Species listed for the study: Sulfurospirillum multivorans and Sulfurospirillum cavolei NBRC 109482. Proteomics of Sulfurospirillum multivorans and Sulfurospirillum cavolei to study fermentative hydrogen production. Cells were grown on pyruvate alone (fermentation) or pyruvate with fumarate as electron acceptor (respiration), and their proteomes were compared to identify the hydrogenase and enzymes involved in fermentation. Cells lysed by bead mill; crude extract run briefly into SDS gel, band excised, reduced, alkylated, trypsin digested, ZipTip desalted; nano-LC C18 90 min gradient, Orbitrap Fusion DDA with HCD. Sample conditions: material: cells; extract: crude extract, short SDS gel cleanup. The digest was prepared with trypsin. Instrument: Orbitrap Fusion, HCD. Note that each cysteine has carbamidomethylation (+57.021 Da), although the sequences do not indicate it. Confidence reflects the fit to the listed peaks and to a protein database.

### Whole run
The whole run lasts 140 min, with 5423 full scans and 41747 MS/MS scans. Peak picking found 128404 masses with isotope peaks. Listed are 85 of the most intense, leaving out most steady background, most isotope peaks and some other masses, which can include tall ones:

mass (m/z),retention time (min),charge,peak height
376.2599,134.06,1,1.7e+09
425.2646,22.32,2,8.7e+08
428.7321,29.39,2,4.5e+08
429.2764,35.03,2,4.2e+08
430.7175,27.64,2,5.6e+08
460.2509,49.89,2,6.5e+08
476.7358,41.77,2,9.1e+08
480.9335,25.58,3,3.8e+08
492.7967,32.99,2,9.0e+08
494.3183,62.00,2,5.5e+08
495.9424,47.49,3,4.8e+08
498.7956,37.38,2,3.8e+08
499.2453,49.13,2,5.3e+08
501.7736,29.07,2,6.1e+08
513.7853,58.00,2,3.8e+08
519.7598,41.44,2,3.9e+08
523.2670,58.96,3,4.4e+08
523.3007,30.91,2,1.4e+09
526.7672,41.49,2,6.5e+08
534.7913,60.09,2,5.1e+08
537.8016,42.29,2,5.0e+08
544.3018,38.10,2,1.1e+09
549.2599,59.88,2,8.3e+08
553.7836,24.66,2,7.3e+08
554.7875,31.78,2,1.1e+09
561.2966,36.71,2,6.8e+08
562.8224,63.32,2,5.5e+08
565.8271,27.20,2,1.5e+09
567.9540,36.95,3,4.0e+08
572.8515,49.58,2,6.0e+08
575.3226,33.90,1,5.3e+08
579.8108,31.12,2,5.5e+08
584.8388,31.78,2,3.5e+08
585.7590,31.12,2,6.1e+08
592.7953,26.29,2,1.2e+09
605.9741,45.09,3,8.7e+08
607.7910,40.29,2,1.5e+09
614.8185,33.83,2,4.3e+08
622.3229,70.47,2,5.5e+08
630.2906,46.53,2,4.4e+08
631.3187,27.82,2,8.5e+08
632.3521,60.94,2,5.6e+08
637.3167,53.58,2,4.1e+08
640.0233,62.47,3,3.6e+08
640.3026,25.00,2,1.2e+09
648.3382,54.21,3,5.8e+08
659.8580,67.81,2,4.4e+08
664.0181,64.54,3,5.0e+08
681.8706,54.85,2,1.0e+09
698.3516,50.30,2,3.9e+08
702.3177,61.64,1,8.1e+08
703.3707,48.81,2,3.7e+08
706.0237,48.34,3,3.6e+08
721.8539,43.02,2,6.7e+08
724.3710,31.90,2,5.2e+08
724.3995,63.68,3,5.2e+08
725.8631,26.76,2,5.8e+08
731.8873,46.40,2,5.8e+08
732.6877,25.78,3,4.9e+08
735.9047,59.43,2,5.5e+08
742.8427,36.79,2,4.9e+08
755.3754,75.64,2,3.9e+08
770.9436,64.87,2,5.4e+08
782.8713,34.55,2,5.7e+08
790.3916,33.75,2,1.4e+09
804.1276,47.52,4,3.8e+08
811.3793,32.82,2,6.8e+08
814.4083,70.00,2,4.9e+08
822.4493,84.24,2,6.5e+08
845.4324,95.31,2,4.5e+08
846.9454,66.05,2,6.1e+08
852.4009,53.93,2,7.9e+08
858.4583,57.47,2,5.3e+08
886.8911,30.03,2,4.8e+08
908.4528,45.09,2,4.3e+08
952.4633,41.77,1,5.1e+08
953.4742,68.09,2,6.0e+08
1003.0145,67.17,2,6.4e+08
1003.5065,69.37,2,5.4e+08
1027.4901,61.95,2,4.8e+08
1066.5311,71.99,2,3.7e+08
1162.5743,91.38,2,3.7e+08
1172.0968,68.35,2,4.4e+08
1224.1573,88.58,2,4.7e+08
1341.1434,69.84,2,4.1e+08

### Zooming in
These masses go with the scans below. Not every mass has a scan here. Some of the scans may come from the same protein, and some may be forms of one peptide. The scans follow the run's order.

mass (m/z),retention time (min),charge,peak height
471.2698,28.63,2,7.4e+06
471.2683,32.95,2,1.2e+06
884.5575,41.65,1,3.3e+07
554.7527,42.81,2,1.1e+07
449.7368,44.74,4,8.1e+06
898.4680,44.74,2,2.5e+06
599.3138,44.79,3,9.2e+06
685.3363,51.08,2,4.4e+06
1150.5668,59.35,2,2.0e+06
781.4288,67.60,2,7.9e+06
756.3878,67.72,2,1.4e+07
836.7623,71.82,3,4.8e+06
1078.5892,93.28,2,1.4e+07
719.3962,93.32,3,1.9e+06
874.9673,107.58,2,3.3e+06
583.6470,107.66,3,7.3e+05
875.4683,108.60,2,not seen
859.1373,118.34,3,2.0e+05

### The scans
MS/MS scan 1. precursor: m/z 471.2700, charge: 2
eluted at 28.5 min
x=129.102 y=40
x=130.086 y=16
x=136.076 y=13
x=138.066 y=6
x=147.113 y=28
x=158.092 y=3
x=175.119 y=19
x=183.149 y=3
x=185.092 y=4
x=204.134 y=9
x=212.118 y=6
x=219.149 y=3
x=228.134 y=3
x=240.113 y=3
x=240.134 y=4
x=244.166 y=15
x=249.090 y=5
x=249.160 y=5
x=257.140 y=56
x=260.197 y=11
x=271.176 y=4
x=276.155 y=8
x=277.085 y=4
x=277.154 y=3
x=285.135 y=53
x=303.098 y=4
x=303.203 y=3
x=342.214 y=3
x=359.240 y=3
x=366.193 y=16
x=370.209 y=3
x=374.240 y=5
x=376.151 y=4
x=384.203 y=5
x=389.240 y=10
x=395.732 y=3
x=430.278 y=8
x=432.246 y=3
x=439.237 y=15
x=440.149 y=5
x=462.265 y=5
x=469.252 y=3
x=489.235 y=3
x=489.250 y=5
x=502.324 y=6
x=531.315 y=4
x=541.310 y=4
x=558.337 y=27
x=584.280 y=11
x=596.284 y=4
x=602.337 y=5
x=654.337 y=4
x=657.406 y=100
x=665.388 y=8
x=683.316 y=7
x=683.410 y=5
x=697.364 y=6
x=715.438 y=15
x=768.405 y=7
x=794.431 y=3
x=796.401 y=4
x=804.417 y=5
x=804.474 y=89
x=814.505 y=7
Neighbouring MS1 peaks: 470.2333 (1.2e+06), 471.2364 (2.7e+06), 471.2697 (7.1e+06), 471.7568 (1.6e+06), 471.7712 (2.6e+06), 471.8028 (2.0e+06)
Peak annotations: y1-NH3 158.092, y1 175.119, int(VQ) 228.134, a2 257.140, y2-NH3 271.176, b2 285.135, y3-NH3 342.214, y3 359.240, b3-H2O 366.193, int(VQAA) 370.209, b3 384.203, y4 430.278, parent-H2O 2+ 462.265, y5-NH3 541.310, y5 558.337, b6 654.337, y6 657.406, y7 804.474
Peptide matches:
1. HFVQAALR - 0.99
Source protein: NADPH dehydrogenase (namA, A0AA86DXK0)

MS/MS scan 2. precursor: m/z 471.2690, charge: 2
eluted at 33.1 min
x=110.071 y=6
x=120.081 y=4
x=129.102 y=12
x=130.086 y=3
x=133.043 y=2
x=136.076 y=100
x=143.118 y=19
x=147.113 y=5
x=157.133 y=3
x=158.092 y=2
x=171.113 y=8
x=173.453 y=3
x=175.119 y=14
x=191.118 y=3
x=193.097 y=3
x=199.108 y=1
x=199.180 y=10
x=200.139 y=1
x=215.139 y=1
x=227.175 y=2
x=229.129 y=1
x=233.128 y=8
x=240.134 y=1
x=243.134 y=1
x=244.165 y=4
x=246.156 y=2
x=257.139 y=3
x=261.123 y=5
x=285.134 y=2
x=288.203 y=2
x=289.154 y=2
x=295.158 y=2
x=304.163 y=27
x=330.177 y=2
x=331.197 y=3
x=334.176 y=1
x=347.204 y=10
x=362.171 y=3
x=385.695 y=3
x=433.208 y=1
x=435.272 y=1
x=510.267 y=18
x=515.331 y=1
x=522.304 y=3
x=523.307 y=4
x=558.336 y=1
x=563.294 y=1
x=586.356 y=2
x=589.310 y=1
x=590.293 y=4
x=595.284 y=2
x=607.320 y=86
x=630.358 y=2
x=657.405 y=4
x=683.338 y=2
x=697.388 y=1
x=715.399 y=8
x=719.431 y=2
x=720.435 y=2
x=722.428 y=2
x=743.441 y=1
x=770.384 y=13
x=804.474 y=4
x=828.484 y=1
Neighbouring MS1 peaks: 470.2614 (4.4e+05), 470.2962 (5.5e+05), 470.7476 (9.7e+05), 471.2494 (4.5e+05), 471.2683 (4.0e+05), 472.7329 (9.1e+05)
The same precursor as scan 1, but 5 min later. The peaks in common include that scan's b2, y1, y5, y6 and y7.
Peak annotations: immonium H 110.071, immonium F 120.081, y1-NH3 158.092, y1 175.119, a2 257.139, b2 285.134, y2 288.203, y5 558.336, y6 657.405, y7 804.474
Peptide matches:
1. HFVQAALR - 0.90
Source protein: NADPH dehydrogenase (namA, A0AA86DXK0)
Likely interfering peptide: GLYPYTAR (2+, m/z 470.75): b2 171.113, y2 246.156, b3 334.176, y3 347.204, y4 510.267, y5 607.320, y6 770.384

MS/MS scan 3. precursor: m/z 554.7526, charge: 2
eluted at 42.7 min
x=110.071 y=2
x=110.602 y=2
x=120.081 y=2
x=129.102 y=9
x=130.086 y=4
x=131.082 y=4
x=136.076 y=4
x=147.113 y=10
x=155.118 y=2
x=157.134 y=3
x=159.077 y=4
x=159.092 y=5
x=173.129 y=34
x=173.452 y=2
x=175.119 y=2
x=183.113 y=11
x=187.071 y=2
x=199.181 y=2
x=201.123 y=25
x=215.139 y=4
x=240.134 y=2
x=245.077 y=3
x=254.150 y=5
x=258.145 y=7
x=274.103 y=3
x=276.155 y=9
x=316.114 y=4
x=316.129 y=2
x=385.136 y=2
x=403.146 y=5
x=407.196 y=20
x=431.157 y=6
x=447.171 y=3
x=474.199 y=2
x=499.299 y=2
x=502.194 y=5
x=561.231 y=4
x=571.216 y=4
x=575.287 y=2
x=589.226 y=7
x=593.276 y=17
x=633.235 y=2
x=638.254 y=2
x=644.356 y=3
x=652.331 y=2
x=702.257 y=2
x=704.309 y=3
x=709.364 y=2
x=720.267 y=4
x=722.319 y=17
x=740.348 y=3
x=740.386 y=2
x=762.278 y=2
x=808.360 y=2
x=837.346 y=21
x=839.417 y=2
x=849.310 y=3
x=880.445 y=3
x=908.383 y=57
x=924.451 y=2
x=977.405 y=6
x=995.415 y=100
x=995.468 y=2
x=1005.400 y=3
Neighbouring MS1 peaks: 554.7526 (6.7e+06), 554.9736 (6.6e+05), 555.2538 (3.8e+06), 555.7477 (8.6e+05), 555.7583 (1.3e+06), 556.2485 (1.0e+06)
Peak annotations: y1-H2O 129.102, y1-NH3 130.086, int(SA-CO) 131.082, y1 147.113, int(SA) 159.077, immonium W 159.092, a2 173.129, b2-H2O 183.113, int(AD) 187.071, b2 201.123, int(DE) 245.077, b3-H2O 254.150, y2-H2O 258.145, int(SAD) 274.103, y2 276.155, int(ADE) 316.114, int(EW) 316.129, int(SADE) 403.146, y3 407.196, int(DEW) 431.157, int(EWM) 447.171, int(ADEW) 502.194, y4 593.276, y5-H2O 704.309, y5 722.319, y6 837.346, y7 908.383, y8-H2O 977.405, y8 995.415
Peptide matches:
1. ISADEWMEK - 0.99
Source protein: NADPH dehydrogenase (namA, A0AA86DXK0)

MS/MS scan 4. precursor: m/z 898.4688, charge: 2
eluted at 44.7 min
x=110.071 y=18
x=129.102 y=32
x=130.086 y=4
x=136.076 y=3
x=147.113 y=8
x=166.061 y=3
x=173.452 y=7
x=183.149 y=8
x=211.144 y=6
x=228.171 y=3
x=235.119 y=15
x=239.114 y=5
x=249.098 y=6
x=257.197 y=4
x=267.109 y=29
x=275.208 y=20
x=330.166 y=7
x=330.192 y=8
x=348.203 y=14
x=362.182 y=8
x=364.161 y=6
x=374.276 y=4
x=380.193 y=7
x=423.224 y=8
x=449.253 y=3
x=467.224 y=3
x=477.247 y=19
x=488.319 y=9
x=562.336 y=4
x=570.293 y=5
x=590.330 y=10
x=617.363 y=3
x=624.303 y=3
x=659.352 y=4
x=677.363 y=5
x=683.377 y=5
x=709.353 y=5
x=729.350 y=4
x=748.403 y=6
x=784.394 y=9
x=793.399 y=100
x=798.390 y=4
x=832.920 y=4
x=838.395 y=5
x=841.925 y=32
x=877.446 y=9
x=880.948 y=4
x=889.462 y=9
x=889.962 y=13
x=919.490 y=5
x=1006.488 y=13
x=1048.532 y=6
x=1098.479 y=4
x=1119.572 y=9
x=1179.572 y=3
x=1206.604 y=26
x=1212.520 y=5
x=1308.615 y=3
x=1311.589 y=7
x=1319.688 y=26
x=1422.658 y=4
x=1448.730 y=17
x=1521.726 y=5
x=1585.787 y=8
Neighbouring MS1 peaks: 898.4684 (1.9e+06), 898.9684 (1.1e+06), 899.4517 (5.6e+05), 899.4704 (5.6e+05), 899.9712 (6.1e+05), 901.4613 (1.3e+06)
Peak annotations: immonium H 110.071, y1-H2O 129.102, y1-NH3 130.086, y1 147.113, a2 183.149, b2 211.144, int(VK) 228.171, int(PH) 235.119, int(HE-CO) 239.114, int(HE-H2O) 249.098, y2-H2O 257.197, int(HE) 267.109, y2 275.208, int(ELS) 330.166, b3-H2O 330.192, b3 348.203, int(HEL-H2O) 362.182, int(PHE) 364.161, y3 374.276, int(HEL) 380.193, a4 449.253, int(HELS) 467.224, b4 477.247, y4 488.319, a5 562.336, b5 590.330, y5 617.363, b6-H2O 659.352, b6 677.363, y6 748.403, y13-H2O 2+ 784.394, y13 2+ 793.399, y14-H2O 2+ 832.920, y14 2+ 841.925, y7 877.446, parent-H2O 2+ 889.462, parent-H2O 2+ 13C 889.962, b8 919.490, y8 1006.488, b9 1048.532, y9 1119.572, b10 1179.572, y10 1206.604, b11 1308.615, y11 1319.688, b12 1422.658, y12 1448.730, b13 1521.726, y13 1585.787
Peptide matches:
1. LPHELSLEEMENVKK - 0.99
Source protein: NADPH dehydrogenase (namA, A0AA86DXK0)

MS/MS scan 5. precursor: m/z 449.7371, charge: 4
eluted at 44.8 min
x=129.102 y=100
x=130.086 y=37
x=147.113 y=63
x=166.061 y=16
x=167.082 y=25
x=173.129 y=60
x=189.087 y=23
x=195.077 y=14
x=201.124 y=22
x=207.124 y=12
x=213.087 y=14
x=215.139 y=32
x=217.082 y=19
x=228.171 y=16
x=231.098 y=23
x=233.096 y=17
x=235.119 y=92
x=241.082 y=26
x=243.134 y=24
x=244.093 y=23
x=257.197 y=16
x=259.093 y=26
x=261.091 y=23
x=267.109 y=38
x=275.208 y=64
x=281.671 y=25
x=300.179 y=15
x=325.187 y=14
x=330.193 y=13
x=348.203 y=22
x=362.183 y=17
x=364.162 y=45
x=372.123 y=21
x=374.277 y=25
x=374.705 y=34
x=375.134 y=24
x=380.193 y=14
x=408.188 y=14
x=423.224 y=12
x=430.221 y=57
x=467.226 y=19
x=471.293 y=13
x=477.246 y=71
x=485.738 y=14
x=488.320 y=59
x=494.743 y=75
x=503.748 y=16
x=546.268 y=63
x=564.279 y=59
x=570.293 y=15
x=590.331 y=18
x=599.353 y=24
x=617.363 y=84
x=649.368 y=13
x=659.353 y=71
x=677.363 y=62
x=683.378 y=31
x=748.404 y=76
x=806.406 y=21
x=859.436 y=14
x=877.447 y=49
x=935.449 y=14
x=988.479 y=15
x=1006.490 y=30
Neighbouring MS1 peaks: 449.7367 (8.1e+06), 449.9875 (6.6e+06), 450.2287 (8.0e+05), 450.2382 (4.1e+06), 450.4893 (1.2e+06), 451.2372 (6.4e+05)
Same neutral mass as scan 4, at another charge and at about the same time. Shared peaks include that scan's y1, y2, y3, y4, y5, y6, y7 and y8.
Peak annotations: y1-H2O 129.102, y1-NH3 130.086, y1 147.113, int(LS-CO) 173.129, int(LS) 201.124, int(PH-CO) 207.124, int(EL-CO) 215.139, int(VK) 228.171, int(EE-CO) 231.098, int(EM-CO) 233.096, int(PH) 235.119, int(EE-H2O) 241.082, int(EL) 243.134, int(EN) 244.093, y2-H2O 257.197, int(EE) 259.093, int(EM) 261.091, int(HE) 267.109, y2 275.208, y5-H2O 2+ 300.179, b3-H2O 330.193, b3 348.203, int(HEL-H2O) 362.183, int(PHE) 364.162, y3 374.277, y6 2+ 374.705, int(MEN) 375.134, int(HEL) 380.193, y7-H2O 2+ 430.221, int(HELS) 467.226, y4-NH3 471.293, b4 477.246, y4 488.320, y8-H2O 2+ 494.743, y8 2+ 503.748, int(PHELS) 564.279, b5 590.331, y5-H2O 599.353, y5 617.363, a6 649.368, b6-H2O 659.353, b6 677.363, y6 748.404, y7-H2O 859.436, y7 877.447, y8-H2O 988.479, y8 1006.490
Peptide matches:
1. LPHELSLEEMENVKK - 0.99
Source protein: NADPH dehydrogenase (namA, A0AA86DXK0)

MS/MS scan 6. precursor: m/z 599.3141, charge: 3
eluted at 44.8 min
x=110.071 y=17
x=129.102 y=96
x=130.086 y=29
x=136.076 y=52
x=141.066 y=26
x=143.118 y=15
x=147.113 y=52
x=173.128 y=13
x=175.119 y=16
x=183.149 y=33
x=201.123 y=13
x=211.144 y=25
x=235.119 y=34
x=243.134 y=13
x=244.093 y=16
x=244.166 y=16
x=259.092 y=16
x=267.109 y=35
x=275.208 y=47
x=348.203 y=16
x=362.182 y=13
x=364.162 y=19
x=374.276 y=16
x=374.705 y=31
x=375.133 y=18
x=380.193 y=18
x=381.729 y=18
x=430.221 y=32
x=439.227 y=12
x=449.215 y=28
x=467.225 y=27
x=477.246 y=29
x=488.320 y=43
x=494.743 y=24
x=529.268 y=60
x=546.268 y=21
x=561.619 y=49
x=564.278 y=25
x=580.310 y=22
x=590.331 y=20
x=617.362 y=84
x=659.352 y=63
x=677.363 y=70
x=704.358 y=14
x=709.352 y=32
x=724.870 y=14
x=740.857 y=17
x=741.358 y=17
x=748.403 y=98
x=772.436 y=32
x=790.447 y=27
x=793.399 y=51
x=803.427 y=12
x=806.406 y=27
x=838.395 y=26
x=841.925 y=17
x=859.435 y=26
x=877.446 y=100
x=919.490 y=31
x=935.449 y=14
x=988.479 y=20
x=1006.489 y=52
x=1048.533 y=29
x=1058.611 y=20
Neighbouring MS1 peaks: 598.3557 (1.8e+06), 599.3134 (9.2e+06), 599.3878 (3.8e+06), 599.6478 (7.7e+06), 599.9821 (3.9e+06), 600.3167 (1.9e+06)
Same neutral mass as scan 5, in a different charge state and at about the same time. Shared peaks include that scan's y2, y3, y4, y5, y6, y6 2+, y7 and y8.
Peak annotations: immonium H 110.071, y1-H2O 129.102, y1-NH3 130.086, y1 147.113, int(LS-CO) 173.128, a2 183.149, int(LS) 201.123, b2 211.144, int(PH) 235.119, int(EL) 243.134, int(EN) 244.093, int(EE) 259.092, int(HE) 267.109, y2 275.208, b3 348.203, int(HEL-H2O) 362.182, int(PHE) 364.162, y3 374.276, y6 2+ 374.705, int(MEN) 375.133, int(HEL) 380.193, y7-H2O 2+ 430.221, y7 2+ 439.227, int(HELS) 467.225, b4 477.246, y4 488.320, y8-H2O 2+ 494.743, y13 3+ 529.268, y14 3+ 561.619, int(PHELS) 564.278, b5 590.331, y5 617.362, b6-H2O 659.352, b6 677.363, y12 2+ 724.870, y6 748.403, b7-H2O 772.436, b7 790.447, y13 2+ 793.399, y14 2+ 841.925, y7-H2O 859.435, y7 877.446, b8 919.490, y8-H2O 988.479, y8 1006.489, b9 1048.533
Peptide matches:
1. LPHELSLEEMENVKK - 0.99
Source protein: NADPH dehydrogenase (namA, A0AA86DXK0)

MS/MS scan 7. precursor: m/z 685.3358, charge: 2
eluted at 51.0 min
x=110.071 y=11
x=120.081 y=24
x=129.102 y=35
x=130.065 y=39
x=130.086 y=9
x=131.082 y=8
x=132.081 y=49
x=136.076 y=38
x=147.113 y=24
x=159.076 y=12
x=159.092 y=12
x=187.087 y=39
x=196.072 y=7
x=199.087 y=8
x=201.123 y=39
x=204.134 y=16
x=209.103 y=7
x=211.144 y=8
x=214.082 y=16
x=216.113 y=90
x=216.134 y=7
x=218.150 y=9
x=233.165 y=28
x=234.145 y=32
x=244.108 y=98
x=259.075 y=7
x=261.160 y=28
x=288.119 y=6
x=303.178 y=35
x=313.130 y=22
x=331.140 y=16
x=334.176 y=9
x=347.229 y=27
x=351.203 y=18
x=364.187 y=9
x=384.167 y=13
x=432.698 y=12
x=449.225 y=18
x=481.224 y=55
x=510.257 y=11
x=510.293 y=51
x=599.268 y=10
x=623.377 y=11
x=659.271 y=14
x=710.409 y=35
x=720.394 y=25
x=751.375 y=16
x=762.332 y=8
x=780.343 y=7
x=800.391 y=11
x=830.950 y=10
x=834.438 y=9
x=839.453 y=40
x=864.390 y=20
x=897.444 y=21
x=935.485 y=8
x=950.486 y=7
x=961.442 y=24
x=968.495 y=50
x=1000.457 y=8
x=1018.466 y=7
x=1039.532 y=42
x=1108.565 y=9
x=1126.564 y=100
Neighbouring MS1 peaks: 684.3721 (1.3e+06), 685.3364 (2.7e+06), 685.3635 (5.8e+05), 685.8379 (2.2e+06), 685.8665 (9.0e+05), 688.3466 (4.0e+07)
Peak annotations: y1-H2O 129.102, y1-NH3 130.086, int(SA-CO) 131.082, immonium Y 136.076, y1 147.113, int(SA) 159.076, immonium W 159.092, int(SI) 201.123, a2 216.113, y2-H2O 216.134, y2 234.145, b2 244.108, int(SAE) 288.119, b3-H2O 313.130, b3 331.140, y3 347.229, int(SIY) 364.187, b4-H2O 384.167, y4 510.293, y5 623.377, y6 710.409, y7 839.453, y8-H2O 950.486, y8 968.495, y9 1039.532, y10 1126.564
Peptide matches:
1. GWSAEESIYLSK - 0.99
Source protein: NADPH dehydrogenase (namA, A0AA86DXK0)

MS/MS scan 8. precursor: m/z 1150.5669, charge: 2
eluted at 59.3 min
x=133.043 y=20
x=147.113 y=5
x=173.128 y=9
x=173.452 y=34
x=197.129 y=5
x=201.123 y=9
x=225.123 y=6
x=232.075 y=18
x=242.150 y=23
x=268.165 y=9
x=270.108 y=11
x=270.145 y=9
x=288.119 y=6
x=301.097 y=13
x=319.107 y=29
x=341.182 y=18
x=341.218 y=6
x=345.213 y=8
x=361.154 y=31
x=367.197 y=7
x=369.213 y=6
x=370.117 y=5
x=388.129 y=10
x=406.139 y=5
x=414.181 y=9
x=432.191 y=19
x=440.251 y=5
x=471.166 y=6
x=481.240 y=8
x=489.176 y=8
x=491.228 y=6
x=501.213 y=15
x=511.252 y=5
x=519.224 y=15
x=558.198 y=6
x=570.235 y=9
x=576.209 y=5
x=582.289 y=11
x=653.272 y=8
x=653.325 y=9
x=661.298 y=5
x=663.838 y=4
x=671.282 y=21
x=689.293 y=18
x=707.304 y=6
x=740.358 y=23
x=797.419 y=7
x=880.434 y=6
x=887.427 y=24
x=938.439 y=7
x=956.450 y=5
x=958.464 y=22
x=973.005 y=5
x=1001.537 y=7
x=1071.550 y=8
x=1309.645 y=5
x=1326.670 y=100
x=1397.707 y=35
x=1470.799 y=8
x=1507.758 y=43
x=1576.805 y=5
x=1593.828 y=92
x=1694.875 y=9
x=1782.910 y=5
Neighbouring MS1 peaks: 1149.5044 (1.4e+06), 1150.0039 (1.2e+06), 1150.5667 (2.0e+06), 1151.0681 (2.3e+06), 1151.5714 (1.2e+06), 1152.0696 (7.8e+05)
Peak annotations: immonium C(cam) 133.043, y1 147.113, a2 173.128, int(PV) 197.129, b2 201.123, int(CA) 232.075, int(PVA) 268.165, int(CAS-H2O) 301.097, int(CAS) 319.107, b3 361.154, y3 367.197, int(TPVA) 369.213, int(CASS) 406.139, b4-H2O 414.181, b4 432.191, int(PSALA) 440.251, y4 481.240, a5 491.228, b5-H2O 501.213, b5 519.224, y5 582.289, y6 653.325, y13 2+ 663.838, b7-H2O 689.293, b7 707.304, y7 740.358, y16 2+ 797.419, y8 887.427, b10-H2O 956.450, y9 958.464, y10 1071.550, y13-NH3 1309.645, y13 1326.670, y14 1397.707, y16-NH3 1576.805, y16 1593.828, y17 1694.875
Peptide matches:
1. SICASSTPVAPSALAFSATNGYK - 0.99
Source protein: NADPH dehydrogenase (namA, A0AA86DXK0)

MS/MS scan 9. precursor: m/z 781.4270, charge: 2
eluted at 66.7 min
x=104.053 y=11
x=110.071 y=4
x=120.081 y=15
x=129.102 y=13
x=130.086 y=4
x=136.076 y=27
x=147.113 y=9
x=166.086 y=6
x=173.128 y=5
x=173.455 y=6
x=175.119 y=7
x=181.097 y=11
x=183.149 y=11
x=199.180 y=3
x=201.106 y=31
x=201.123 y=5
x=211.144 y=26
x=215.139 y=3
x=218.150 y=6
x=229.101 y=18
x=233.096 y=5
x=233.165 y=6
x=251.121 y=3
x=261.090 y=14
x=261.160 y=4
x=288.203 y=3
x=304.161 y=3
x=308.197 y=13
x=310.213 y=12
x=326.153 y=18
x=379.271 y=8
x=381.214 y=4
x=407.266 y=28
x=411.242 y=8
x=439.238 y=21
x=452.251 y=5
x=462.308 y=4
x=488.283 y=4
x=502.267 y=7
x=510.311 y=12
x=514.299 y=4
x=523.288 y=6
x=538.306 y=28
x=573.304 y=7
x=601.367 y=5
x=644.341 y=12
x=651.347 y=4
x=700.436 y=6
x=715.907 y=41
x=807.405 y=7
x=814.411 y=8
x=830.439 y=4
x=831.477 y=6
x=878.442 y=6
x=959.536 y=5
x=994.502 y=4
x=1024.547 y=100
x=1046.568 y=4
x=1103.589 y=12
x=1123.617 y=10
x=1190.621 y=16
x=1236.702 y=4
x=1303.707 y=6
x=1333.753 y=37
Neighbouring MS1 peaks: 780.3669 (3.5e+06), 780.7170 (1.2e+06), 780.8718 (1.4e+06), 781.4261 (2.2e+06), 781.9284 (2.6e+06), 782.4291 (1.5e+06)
Peak annotations: immonium M 104.053, y1-H2O 129.102, y1-NH3 130.086, immonium Y 136.076, y1 147.113, int(PL-CO) 183.149, a2 201.106, y2-NH3 201.123, int(PL) 211.144, y2 218.150, b2 229.101, int(PPL) 308.197, int(PLV) 310.213, b3 326.153, y3 381.214, int(PPLV) 407.266, a4 411.242, b4 439.238, y4 452.251, int(PLYQ) 502.267, a5 510.311, y5 523.288, b5 538.306, int(PLYQA) 573.304, int(PLYQAA) 644.341, y6 651.347, y13 2+ 715.907, y7 814.411, y9 1024.547, y10 1123.617, y11 1236.702, y12 1333.753
Peptide matches:
1. MPPLVPLYQAAYAK - 0.99
Source protein: NADPH dehydrogenase (namA, A0AA86DXK0)

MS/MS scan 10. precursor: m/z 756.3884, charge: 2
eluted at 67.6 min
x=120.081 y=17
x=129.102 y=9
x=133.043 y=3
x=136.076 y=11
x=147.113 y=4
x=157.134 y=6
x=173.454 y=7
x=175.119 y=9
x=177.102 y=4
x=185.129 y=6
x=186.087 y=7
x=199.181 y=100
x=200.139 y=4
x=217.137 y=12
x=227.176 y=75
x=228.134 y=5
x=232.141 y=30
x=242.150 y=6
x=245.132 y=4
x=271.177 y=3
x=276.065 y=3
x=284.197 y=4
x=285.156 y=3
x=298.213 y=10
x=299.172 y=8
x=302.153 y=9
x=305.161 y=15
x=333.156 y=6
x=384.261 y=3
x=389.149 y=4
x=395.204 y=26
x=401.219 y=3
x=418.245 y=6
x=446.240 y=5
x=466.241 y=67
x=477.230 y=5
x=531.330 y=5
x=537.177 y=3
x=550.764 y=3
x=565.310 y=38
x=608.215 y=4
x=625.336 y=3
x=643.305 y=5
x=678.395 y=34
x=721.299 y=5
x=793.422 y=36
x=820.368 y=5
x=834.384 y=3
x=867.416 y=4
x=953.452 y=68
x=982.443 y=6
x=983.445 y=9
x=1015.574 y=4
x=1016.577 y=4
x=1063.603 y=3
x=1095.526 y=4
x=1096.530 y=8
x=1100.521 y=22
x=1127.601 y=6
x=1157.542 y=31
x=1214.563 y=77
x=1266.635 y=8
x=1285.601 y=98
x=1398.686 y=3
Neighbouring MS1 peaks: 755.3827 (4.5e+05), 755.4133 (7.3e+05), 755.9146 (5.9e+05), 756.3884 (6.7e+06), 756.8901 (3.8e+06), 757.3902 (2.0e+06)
Peak annotations: immonium F 120.081, immonium C(cam) 133.043, immonium Y 136.076, int(LA-CO) 157.134, y1 175.119, int(LA) 185.129, int(AGG) 186.087, a2 199.181, b2 227.176, y2 232.141, int(LAG) 242.150, int(CD) 276.065, int(LVA) 284.197, b3 298.213, int(LAGG) 299.172, int(AGGF) 333.156, int(CDL) 389.149, y3 395.204, y4 466.241, y8 2+ 477.230, y9 2+ 550.764, y5 565.310, y12 2+ 643.305, y6 678.395, y7 793.422, b8 834.384, y8 953.452, y9 1100.521, y10 1157.542, y11 1214.563, y12 1285.601, y13 1398.686
Peptide matches:
1. LLAGGFCDLVAYGR - 0.99
Source protein: NADPH dehydrogenase (namA, A0AA86DXK0)

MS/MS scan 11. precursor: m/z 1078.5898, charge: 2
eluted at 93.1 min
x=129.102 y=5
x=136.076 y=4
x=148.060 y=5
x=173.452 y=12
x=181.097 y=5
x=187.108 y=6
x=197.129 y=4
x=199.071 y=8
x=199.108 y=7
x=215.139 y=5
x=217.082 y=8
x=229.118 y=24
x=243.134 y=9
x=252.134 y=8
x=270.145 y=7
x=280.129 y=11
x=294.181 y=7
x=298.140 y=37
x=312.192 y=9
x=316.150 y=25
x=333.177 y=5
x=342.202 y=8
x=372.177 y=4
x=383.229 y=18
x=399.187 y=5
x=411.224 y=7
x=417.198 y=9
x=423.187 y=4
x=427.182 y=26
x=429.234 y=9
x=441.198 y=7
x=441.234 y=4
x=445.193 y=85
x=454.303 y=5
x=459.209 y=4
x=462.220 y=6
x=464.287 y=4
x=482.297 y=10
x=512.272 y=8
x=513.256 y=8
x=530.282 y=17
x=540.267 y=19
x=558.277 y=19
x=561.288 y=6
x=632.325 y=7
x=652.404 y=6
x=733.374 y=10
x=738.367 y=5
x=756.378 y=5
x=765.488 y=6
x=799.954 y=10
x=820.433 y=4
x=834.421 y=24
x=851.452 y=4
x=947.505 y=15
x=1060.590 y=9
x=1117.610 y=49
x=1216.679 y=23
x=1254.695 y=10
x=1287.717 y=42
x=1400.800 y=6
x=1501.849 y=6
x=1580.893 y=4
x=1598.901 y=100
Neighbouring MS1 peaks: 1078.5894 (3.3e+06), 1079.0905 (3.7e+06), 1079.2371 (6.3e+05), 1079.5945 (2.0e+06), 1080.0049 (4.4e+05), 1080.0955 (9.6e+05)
Peak annotations: y1-H2O 129.102, int(PT-H2O) 181.097, int(SV) 187.108, int(TI-H2O) 197.129, b2-H2O 199.071, int(PT) 199.108, int(TI) 215.139, b2 217.082, int(VE) 229.118, int(EI) 243.134, int(IPT-H2O) 294.181, b3-H2O 298.140, int(IPT) 312.192, b3 316.150, y3 333.177, int(VEI) 342.202, int(PTIA) 383.229, a4 417.198, b4-H2O 427.182, int(SVEI) 429.234, int(EIPT) 441.234, b4 445.193, y4 462.220, int(PTIAV) 482.297, a5 530.282, b5-H2O 540.267, b5 558.277, y5 561.288, y6 632.325, y7 733.374, b7-H2O 738.367, b7 756.378, y16 2+ 799.954, y8 834.421, b8-H2O 851.452, y9 947.505, y10 1060.590, y11 1117.610, y12 1216.679, y13 1287.717, y14 1400.800, y15 1501.849, y16-H2O 1580.893, y16 1598.901
Peptide matches:
1. ESVEIPTIAVGLITTAVEGEK - 0.99
Source protein: NADPH dehydrogenase (namA, A0AA86DXK0)

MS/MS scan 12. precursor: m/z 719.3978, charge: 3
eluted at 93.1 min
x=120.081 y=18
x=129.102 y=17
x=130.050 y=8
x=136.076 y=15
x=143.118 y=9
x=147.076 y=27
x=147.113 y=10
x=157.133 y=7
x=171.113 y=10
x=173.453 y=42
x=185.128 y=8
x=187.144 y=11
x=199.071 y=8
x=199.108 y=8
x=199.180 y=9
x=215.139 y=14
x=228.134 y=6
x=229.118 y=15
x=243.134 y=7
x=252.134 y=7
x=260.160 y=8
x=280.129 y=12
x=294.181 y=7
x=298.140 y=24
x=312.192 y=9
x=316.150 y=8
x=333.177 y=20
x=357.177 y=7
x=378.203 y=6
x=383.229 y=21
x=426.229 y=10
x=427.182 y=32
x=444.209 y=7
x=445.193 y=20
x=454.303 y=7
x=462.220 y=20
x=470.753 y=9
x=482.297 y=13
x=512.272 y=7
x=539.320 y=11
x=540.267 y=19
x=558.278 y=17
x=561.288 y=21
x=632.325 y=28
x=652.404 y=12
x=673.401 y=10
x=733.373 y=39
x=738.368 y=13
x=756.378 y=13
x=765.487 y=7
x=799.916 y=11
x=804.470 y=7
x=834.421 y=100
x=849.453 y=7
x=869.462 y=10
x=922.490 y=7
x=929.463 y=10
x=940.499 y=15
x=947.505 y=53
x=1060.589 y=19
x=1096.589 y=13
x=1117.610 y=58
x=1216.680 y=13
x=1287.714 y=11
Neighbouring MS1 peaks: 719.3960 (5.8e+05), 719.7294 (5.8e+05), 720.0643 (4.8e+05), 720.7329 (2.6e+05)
Same neutral mass as scan 11, at another charge and at about the same time. Recurring here: that scan's y6, y7, y8, y9, y10, y11, y12 and y13.
Peak annotations: y1-H2O 129.102, int(AV-CO) 143.118, y1 147.113, int(IA-CO) 157.133, int(AV) 171.113, int(IA) 185.128, int(TI-CO) 187.144, b2-H2O 199.071, int(PT) 199.108, int(TI) 215.139, int(AVG) 228.134, int(VE) 229.118, int(EI) 243.134, int(IPT-H2O) 294.181, b3-H2O 298.140, int(IPT) 312.192, b3 316.150, y3 333.177, int(AVEG) 357.177, int(PTIA) 383.229, b4-H2O 427.182, y4-H2O 444.209, b4 445.193, y4 462.220, int(PTIAV) 482.297, int(PTIAVG) 539.320, b5-H2O 540.267, b5 558.278, y5 561.288, y6 632.325, y7 733.373, b7-H2O 738.368, b7 756.378, y8 834.421, b8 869.462, b9-H2O 922.490, b9 940.499, y9 947.505, y10 1060.589, b11 1096.589, y11 1117.610, y12 1216.680, y13 1287.714
Peptide matches:
1. ESVEIPTIAVGLITTAVEGEK - 0.99
Source protein: NADPH dehydrogenase (namA, A0AA86DXK0)

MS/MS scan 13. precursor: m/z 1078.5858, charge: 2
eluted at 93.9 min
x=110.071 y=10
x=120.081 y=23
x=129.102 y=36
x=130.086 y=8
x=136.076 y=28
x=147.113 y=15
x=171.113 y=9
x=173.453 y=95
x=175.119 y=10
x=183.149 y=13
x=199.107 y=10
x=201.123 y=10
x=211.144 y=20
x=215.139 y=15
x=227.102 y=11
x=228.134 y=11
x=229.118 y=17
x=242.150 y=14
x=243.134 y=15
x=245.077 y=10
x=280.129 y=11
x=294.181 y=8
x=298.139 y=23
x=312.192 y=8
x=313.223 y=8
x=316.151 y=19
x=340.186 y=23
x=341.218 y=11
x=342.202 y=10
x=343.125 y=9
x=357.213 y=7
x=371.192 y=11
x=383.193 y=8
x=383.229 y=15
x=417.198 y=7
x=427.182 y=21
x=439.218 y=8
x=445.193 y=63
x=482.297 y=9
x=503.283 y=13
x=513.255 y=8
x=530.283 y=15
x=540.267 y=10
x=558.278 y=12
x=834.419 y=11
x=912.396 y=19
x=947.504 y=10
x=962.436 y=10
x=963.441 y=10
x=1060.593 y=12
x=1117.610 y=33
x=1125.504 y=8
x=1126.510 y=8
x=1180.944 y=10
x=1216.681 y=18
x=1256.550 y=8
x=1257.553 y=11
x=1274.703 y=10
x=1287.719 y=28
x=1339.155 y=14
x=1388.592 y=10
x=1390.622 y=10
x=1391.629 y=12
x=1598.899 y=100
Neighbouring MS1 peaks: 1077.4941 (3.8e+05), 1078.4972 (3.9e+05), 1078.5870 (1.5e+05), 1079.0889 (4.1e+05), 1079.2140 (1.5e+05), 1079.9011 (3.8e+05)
The same precursor as scan 11. Recurring here: that scan's b5, y8, y9, y10, y11, y12, y13 and y16.
Peak annotations: y1-H2O 129.102, y1-NH3 130.086, y1 147.113, int(AVG) 228.134, int(IPT-H2O) 294.181, b3-H2O 298.139, int(IPT) 312.192, b3 316.151, int(EIP) 340.186, int(IAVG) 341.218, int(VEI) 342.202, int(PTIA) 383.229, a4 417.198, b4-H2O 427.182, b4 445.193, int(PTIAV) 482.297, a5 530.283, b5-H2O 540.267, b5 558.278, y8 834.419, y9 947.504, y10 1060.593, y11 1117.610, y12 1216.681, y13 1287.719, y16 1598.899
Peptide matches:
1. ESVEIPTIAVGLITTAVEGEK - 0.99
Source protein: NADPH dehydrogenase (namA, A0AA86DXK0)

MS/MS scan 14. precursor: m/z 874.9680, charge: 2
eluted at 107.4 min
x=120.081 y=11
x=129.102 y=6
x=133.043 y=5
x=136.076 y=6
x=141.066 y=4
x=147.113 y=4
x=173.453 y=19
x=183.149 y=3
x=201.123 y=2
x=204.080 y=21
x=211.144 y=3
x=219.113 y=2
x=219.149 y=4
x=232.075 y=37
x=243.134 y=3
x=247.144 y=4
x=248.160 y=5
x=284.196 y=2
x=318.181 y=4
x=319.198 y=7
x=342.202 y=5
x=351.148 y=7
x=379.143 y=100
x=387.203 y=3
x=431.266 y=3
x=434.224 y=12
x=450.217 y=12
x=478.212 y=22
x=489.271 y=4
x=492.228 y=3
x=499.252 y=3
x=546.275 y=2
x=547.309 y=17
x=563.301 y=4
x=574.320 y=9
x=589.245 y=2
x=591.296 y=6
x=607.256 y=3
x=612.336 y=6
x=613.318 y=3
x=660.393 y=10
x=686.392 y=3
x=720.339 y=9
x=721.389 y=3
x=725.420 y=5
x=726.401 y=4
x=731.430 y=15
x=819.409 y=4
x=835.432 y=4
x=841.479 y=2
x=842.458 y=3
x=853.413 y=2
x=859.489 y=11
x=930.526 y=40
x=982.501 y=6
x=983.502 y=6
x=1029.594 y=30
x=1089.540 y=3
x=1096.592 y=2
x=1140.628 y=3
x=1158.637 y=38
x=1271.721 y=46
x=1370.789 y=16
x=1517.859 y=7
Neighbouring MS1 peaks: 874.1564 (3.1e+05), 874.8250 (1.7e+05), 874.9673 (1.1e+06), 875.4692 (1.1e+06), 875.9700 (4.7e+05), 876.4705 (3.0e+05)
Peak annotations: immonium F 120.081, y1-H2O 129.102, a1 133.043, y1 147.113, a2 204.080, int(AF) 219.113, int(FV-CO) 219.149, b2 232.075, int(LE) 243.134, int(FV) 247.144, y2 248.160, int(AFV) 318.181, y3 319.198, int(VLE) 342.202, a3 351.148, b3 379.143, int(AFVL) 431.266, y4 434.224, a4 450.217, b4 478.212, int(FVLE) 489.271, y5 547.309, a5 563.301, b5 591.296, y6 660.393, b6 720.339, y7 731.430, b7 819.409, y8-H2O 841.479, y8-NH3 842.458, y8 859.489, y9 930.526, y10 1029.594, b10 1089.540, y11-H2O 1140.628, y11 1158.637, y12 1271.721, y13 1370.789, y14 1517.859
Peptide matches:
1. CAFVLEVAQAILDATK - 0.99
Source protein: NADPH dehydrogenase (namA, A0AA86DXK0)
Likely interfering peptide: IASMLGILPITSVDLIFNFPTQTK (3+, m/z 873.82): y5 574.320, b7 686.392, y6 721.389, y7 835.432, y8 982.501

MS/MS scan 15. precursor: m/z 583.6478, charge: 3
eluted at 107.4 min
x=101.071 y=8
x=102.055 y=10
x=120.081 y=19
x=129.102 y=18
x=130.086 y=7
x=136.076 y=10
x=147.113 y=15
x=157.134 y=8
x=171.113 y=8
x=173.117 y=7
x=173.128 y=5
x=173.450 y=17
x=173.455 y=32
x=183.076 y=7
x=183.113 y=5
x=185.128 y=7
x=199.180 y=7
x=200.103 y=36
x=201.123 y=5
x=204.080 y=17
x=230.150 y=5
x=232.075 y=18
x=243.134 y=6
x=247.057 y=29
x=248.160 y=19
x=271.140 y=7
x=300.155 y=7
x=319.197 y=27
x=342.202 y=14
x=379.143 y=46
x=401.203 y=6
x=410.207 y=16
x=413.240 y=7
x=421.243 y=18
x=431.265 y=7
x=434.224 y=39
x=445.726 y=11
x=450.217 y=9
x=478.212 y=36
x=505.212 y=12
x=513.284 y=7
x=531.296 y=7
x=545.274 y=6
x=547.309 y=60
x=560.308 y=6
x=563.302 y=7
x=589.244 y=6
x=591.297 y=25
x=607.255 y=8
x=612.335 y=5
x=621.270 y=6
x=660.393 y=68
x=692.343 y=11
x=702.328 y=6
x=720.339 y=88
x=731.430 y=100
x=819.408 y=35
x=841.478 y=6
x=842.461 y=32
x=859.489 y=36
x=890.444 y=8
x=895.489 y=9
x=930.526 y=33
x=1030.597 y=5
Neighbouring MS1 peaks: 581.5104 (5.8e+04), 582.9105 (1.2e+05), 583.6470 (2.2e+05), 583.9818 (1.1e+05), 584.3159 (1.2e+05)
Same neutral mass as scan 14, in a different charge state and at about the same time. Shared peaks include scan 14's y2, y3, y4, y5, y6, y7, y8 and y9.
Peak annotations: immonium Q 101.071, immonium E 102.055, immonium F 120.081, y1-H2O 129.102, y1-NH3 130.086, y1 147.113, int(AI-CO) 157.134, int(VA) 171.113, int(AI) 185.128, int(AQ) 200.103, a2 204.080, y2-H2O 230.150, b2 232.075, int(LE) 243.134, y2 248.160, int(AQA) 271.140, int(EVA) 300.155, y3 319.197, int(VLE) 342.202, b3 379.143, int(LDAT) 401.203, int(LEVA) 413.240, y8-H2O 2+ 421.243, int(AFVL) 431.265, y4 434.224, a4 450.217, b4 478.212, y5 547.309, a5 563.302, b5 591.297, y6 660.393, a6 692.343, b6-H2O 702.328, b6 720.339, y7 731.430, b7 819.408, y8-H2O 841.478, y8-NH3 842.461, y8 859.489, b8 890.444, y9 930.526
Peptide matches:
1. CAFVLEVAQAILDATK - 0.99
Source protein: NADPH dehydrogenase (namA, A0AA86DXK0)

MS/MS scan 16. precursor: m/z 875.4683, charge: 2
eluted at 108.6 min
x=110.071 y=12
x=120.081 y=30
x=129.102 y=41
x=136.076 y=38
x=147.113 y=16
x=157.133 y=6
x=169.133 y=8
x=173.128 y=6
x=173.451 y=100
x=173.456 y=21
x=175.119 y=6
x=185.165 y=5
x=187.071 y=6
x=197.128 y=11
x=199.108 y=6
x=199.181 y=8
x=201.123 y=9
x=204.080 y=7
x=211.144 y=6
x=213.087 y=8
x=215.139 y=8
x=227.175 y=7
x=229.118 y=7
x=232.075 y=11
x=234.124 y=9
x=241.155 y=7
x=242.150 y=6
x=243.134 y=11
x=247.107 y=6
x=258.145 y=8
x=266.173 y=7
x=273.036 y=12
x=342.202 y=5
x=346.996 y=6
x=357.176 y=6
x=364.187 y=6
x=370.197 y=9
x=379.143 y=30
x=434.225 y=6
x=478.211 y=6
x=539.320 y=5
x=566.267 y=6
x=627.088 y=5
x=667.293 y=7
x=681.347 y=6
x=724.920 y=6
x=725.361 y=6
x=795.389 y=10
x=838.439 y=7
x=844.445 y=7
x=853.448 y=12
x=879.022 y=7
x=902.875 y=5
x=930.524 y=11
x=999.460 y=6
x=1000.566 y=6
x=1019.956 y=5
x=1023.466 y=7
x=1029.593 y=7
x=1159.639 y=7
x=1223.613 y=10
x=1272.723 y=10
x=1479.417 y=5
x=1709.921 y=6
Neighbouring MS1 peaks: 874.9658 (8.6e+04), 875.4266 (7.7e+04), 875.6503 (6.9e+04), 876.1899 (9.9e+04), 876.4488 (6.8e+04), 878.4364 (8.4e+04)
Peak annotations: immonium F 120.081, y1-H2O 129.102, y1 147.113, a2 204.080, b2 232.075, b3 379.143, y4 434.225, b4 478.211, y9 930.524, y10 1029.593
Peptide matches:
1. CAFVLEVAQAILDATK as its M+1 isotope - 0.90
Source protein: NADPH dehydrogenase (namA, A0AA86DXK0)

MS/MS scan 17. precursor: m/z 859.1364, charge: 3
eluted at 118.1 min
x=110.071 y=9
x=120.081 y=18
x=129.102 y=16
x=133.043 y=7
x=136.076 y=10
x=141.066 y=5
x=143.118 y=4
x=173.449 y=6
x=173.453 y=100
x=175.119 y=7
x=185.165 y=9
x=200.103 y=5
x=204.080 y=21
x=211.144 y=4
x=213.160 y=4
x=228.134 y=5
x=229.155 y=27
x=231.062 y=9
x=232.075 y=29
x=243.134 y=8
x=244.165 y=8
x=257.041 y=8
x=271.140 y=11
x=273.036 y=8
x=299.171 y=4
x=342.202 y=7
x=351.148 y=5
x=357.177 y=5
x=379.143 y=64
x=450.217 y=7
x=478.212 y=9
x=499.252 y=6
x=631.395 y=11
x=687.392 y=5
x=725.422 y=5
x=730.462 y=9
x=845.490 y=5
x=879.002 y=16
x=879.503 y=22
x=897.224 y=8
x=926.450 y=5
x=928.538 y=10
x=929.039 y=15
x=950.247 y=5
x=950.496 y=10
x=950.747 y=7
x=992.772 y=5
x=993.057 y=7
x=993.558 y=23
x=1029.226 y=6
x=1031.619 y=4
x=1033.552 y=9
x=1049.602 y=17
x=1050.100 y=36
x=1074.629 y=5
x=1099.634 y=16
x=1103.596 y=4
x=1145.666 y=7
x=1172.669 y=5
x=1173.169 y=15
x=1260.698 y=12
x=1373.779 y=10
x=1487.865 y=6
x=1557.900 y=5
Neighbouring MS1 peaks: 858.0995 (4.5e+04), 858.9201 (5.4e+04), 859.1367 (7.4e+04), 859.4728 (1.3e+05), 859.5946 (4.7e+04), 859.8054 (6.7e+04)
Relative to scan 15, the neutral mass is about 826.47 Da heavier. Recurring here: scan 15's b2, b3 and b4. Shifted by that mass: that scan's y2 to 1074.629 (y9 here), y3 to 1145.666 (y10 here), y4 to 1260.698 (y11 here), y5 to 1373.779 (y12 here), y7 to 1557.900 (y14 here).
Peak annotations: immonium F 120.081, a1 133.043, y1 175.119, a2 204.080, b2 232.075, int(AQA) 271.140, int(VAQ) 299.171, int(VLE) 342.202, a3 351.148, b3 379.143, a4 450.217, b4 478.212, y5 631.395, y12 2+ 687.392, y6 730.462, y7 845.490, y16 2+ 879.002, y16 2+ 13C 879.503, y17 2+ 928.538, y17 2+ 13C 929.039, y18 2+ 993.057, y19 2+ 1049.602, y19 2+ 13C 1050.100, y9 1074.629, y10 1145.666, y21 2+ 1172.669, y11 1260.698, y12 1373.779, y14 1557.900
Peptide matches:
1. CAFVLEVAQAILDATKDVPLFVR - 0.99
Source protein: NADPH dehydrogenase (namA, A0AA86DXK0)

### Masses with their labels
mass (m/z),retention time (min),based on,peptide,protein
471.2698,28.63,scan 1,HFVQAALR,namA
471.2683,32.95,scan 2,HFVQAALR,namA
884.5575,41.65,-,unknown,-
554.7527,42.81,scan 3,ISADEWMEK,namA
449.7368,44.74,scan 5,LPHELSLEEMENVKK,namA
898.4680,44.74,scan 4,LPHELSLEEMENVKK,namA
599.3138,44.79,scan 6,LPHELSLEEMENVKK,namA
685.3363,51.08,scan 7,GWSAEESIYLSK,namA
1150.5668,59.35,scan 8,SICASSTPVAPSALAFSATNGYK,namA
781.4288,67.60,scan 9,MPPLVPLYQAAYAK,namA
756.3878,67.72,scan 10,LLAGGFCDLVAYGR,namA
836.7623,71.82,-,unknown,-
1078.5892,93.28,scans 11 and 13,ESVEIPTIAVGLITTAVEGEK,namA
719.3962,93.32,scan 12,ESVEIPTIAVGLITTAVEGEK,namA
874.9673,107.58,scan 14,CAFVLEVAQAILDATK,namA
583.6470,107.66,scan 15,CAFVLEVAQAILDATK,namA
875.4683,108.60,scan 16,CAFVLEVAQAILDATK as its M+1 isotope,namA
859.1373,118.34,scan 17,CAFVLEVAQAILDATKDVPLFVR,namA

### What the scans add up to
- Scans 1, 2, 3, 4, 5, 6, 7, 8, 9, 10, 11, 12, 13, 14, 15, 16 and 17: 10 peptides of NADPH dehydrogenase (namA, A0AA86DXK0). These scans cover residues 108-153, 195-238, 261-274 and 278-312 of its 342 residues.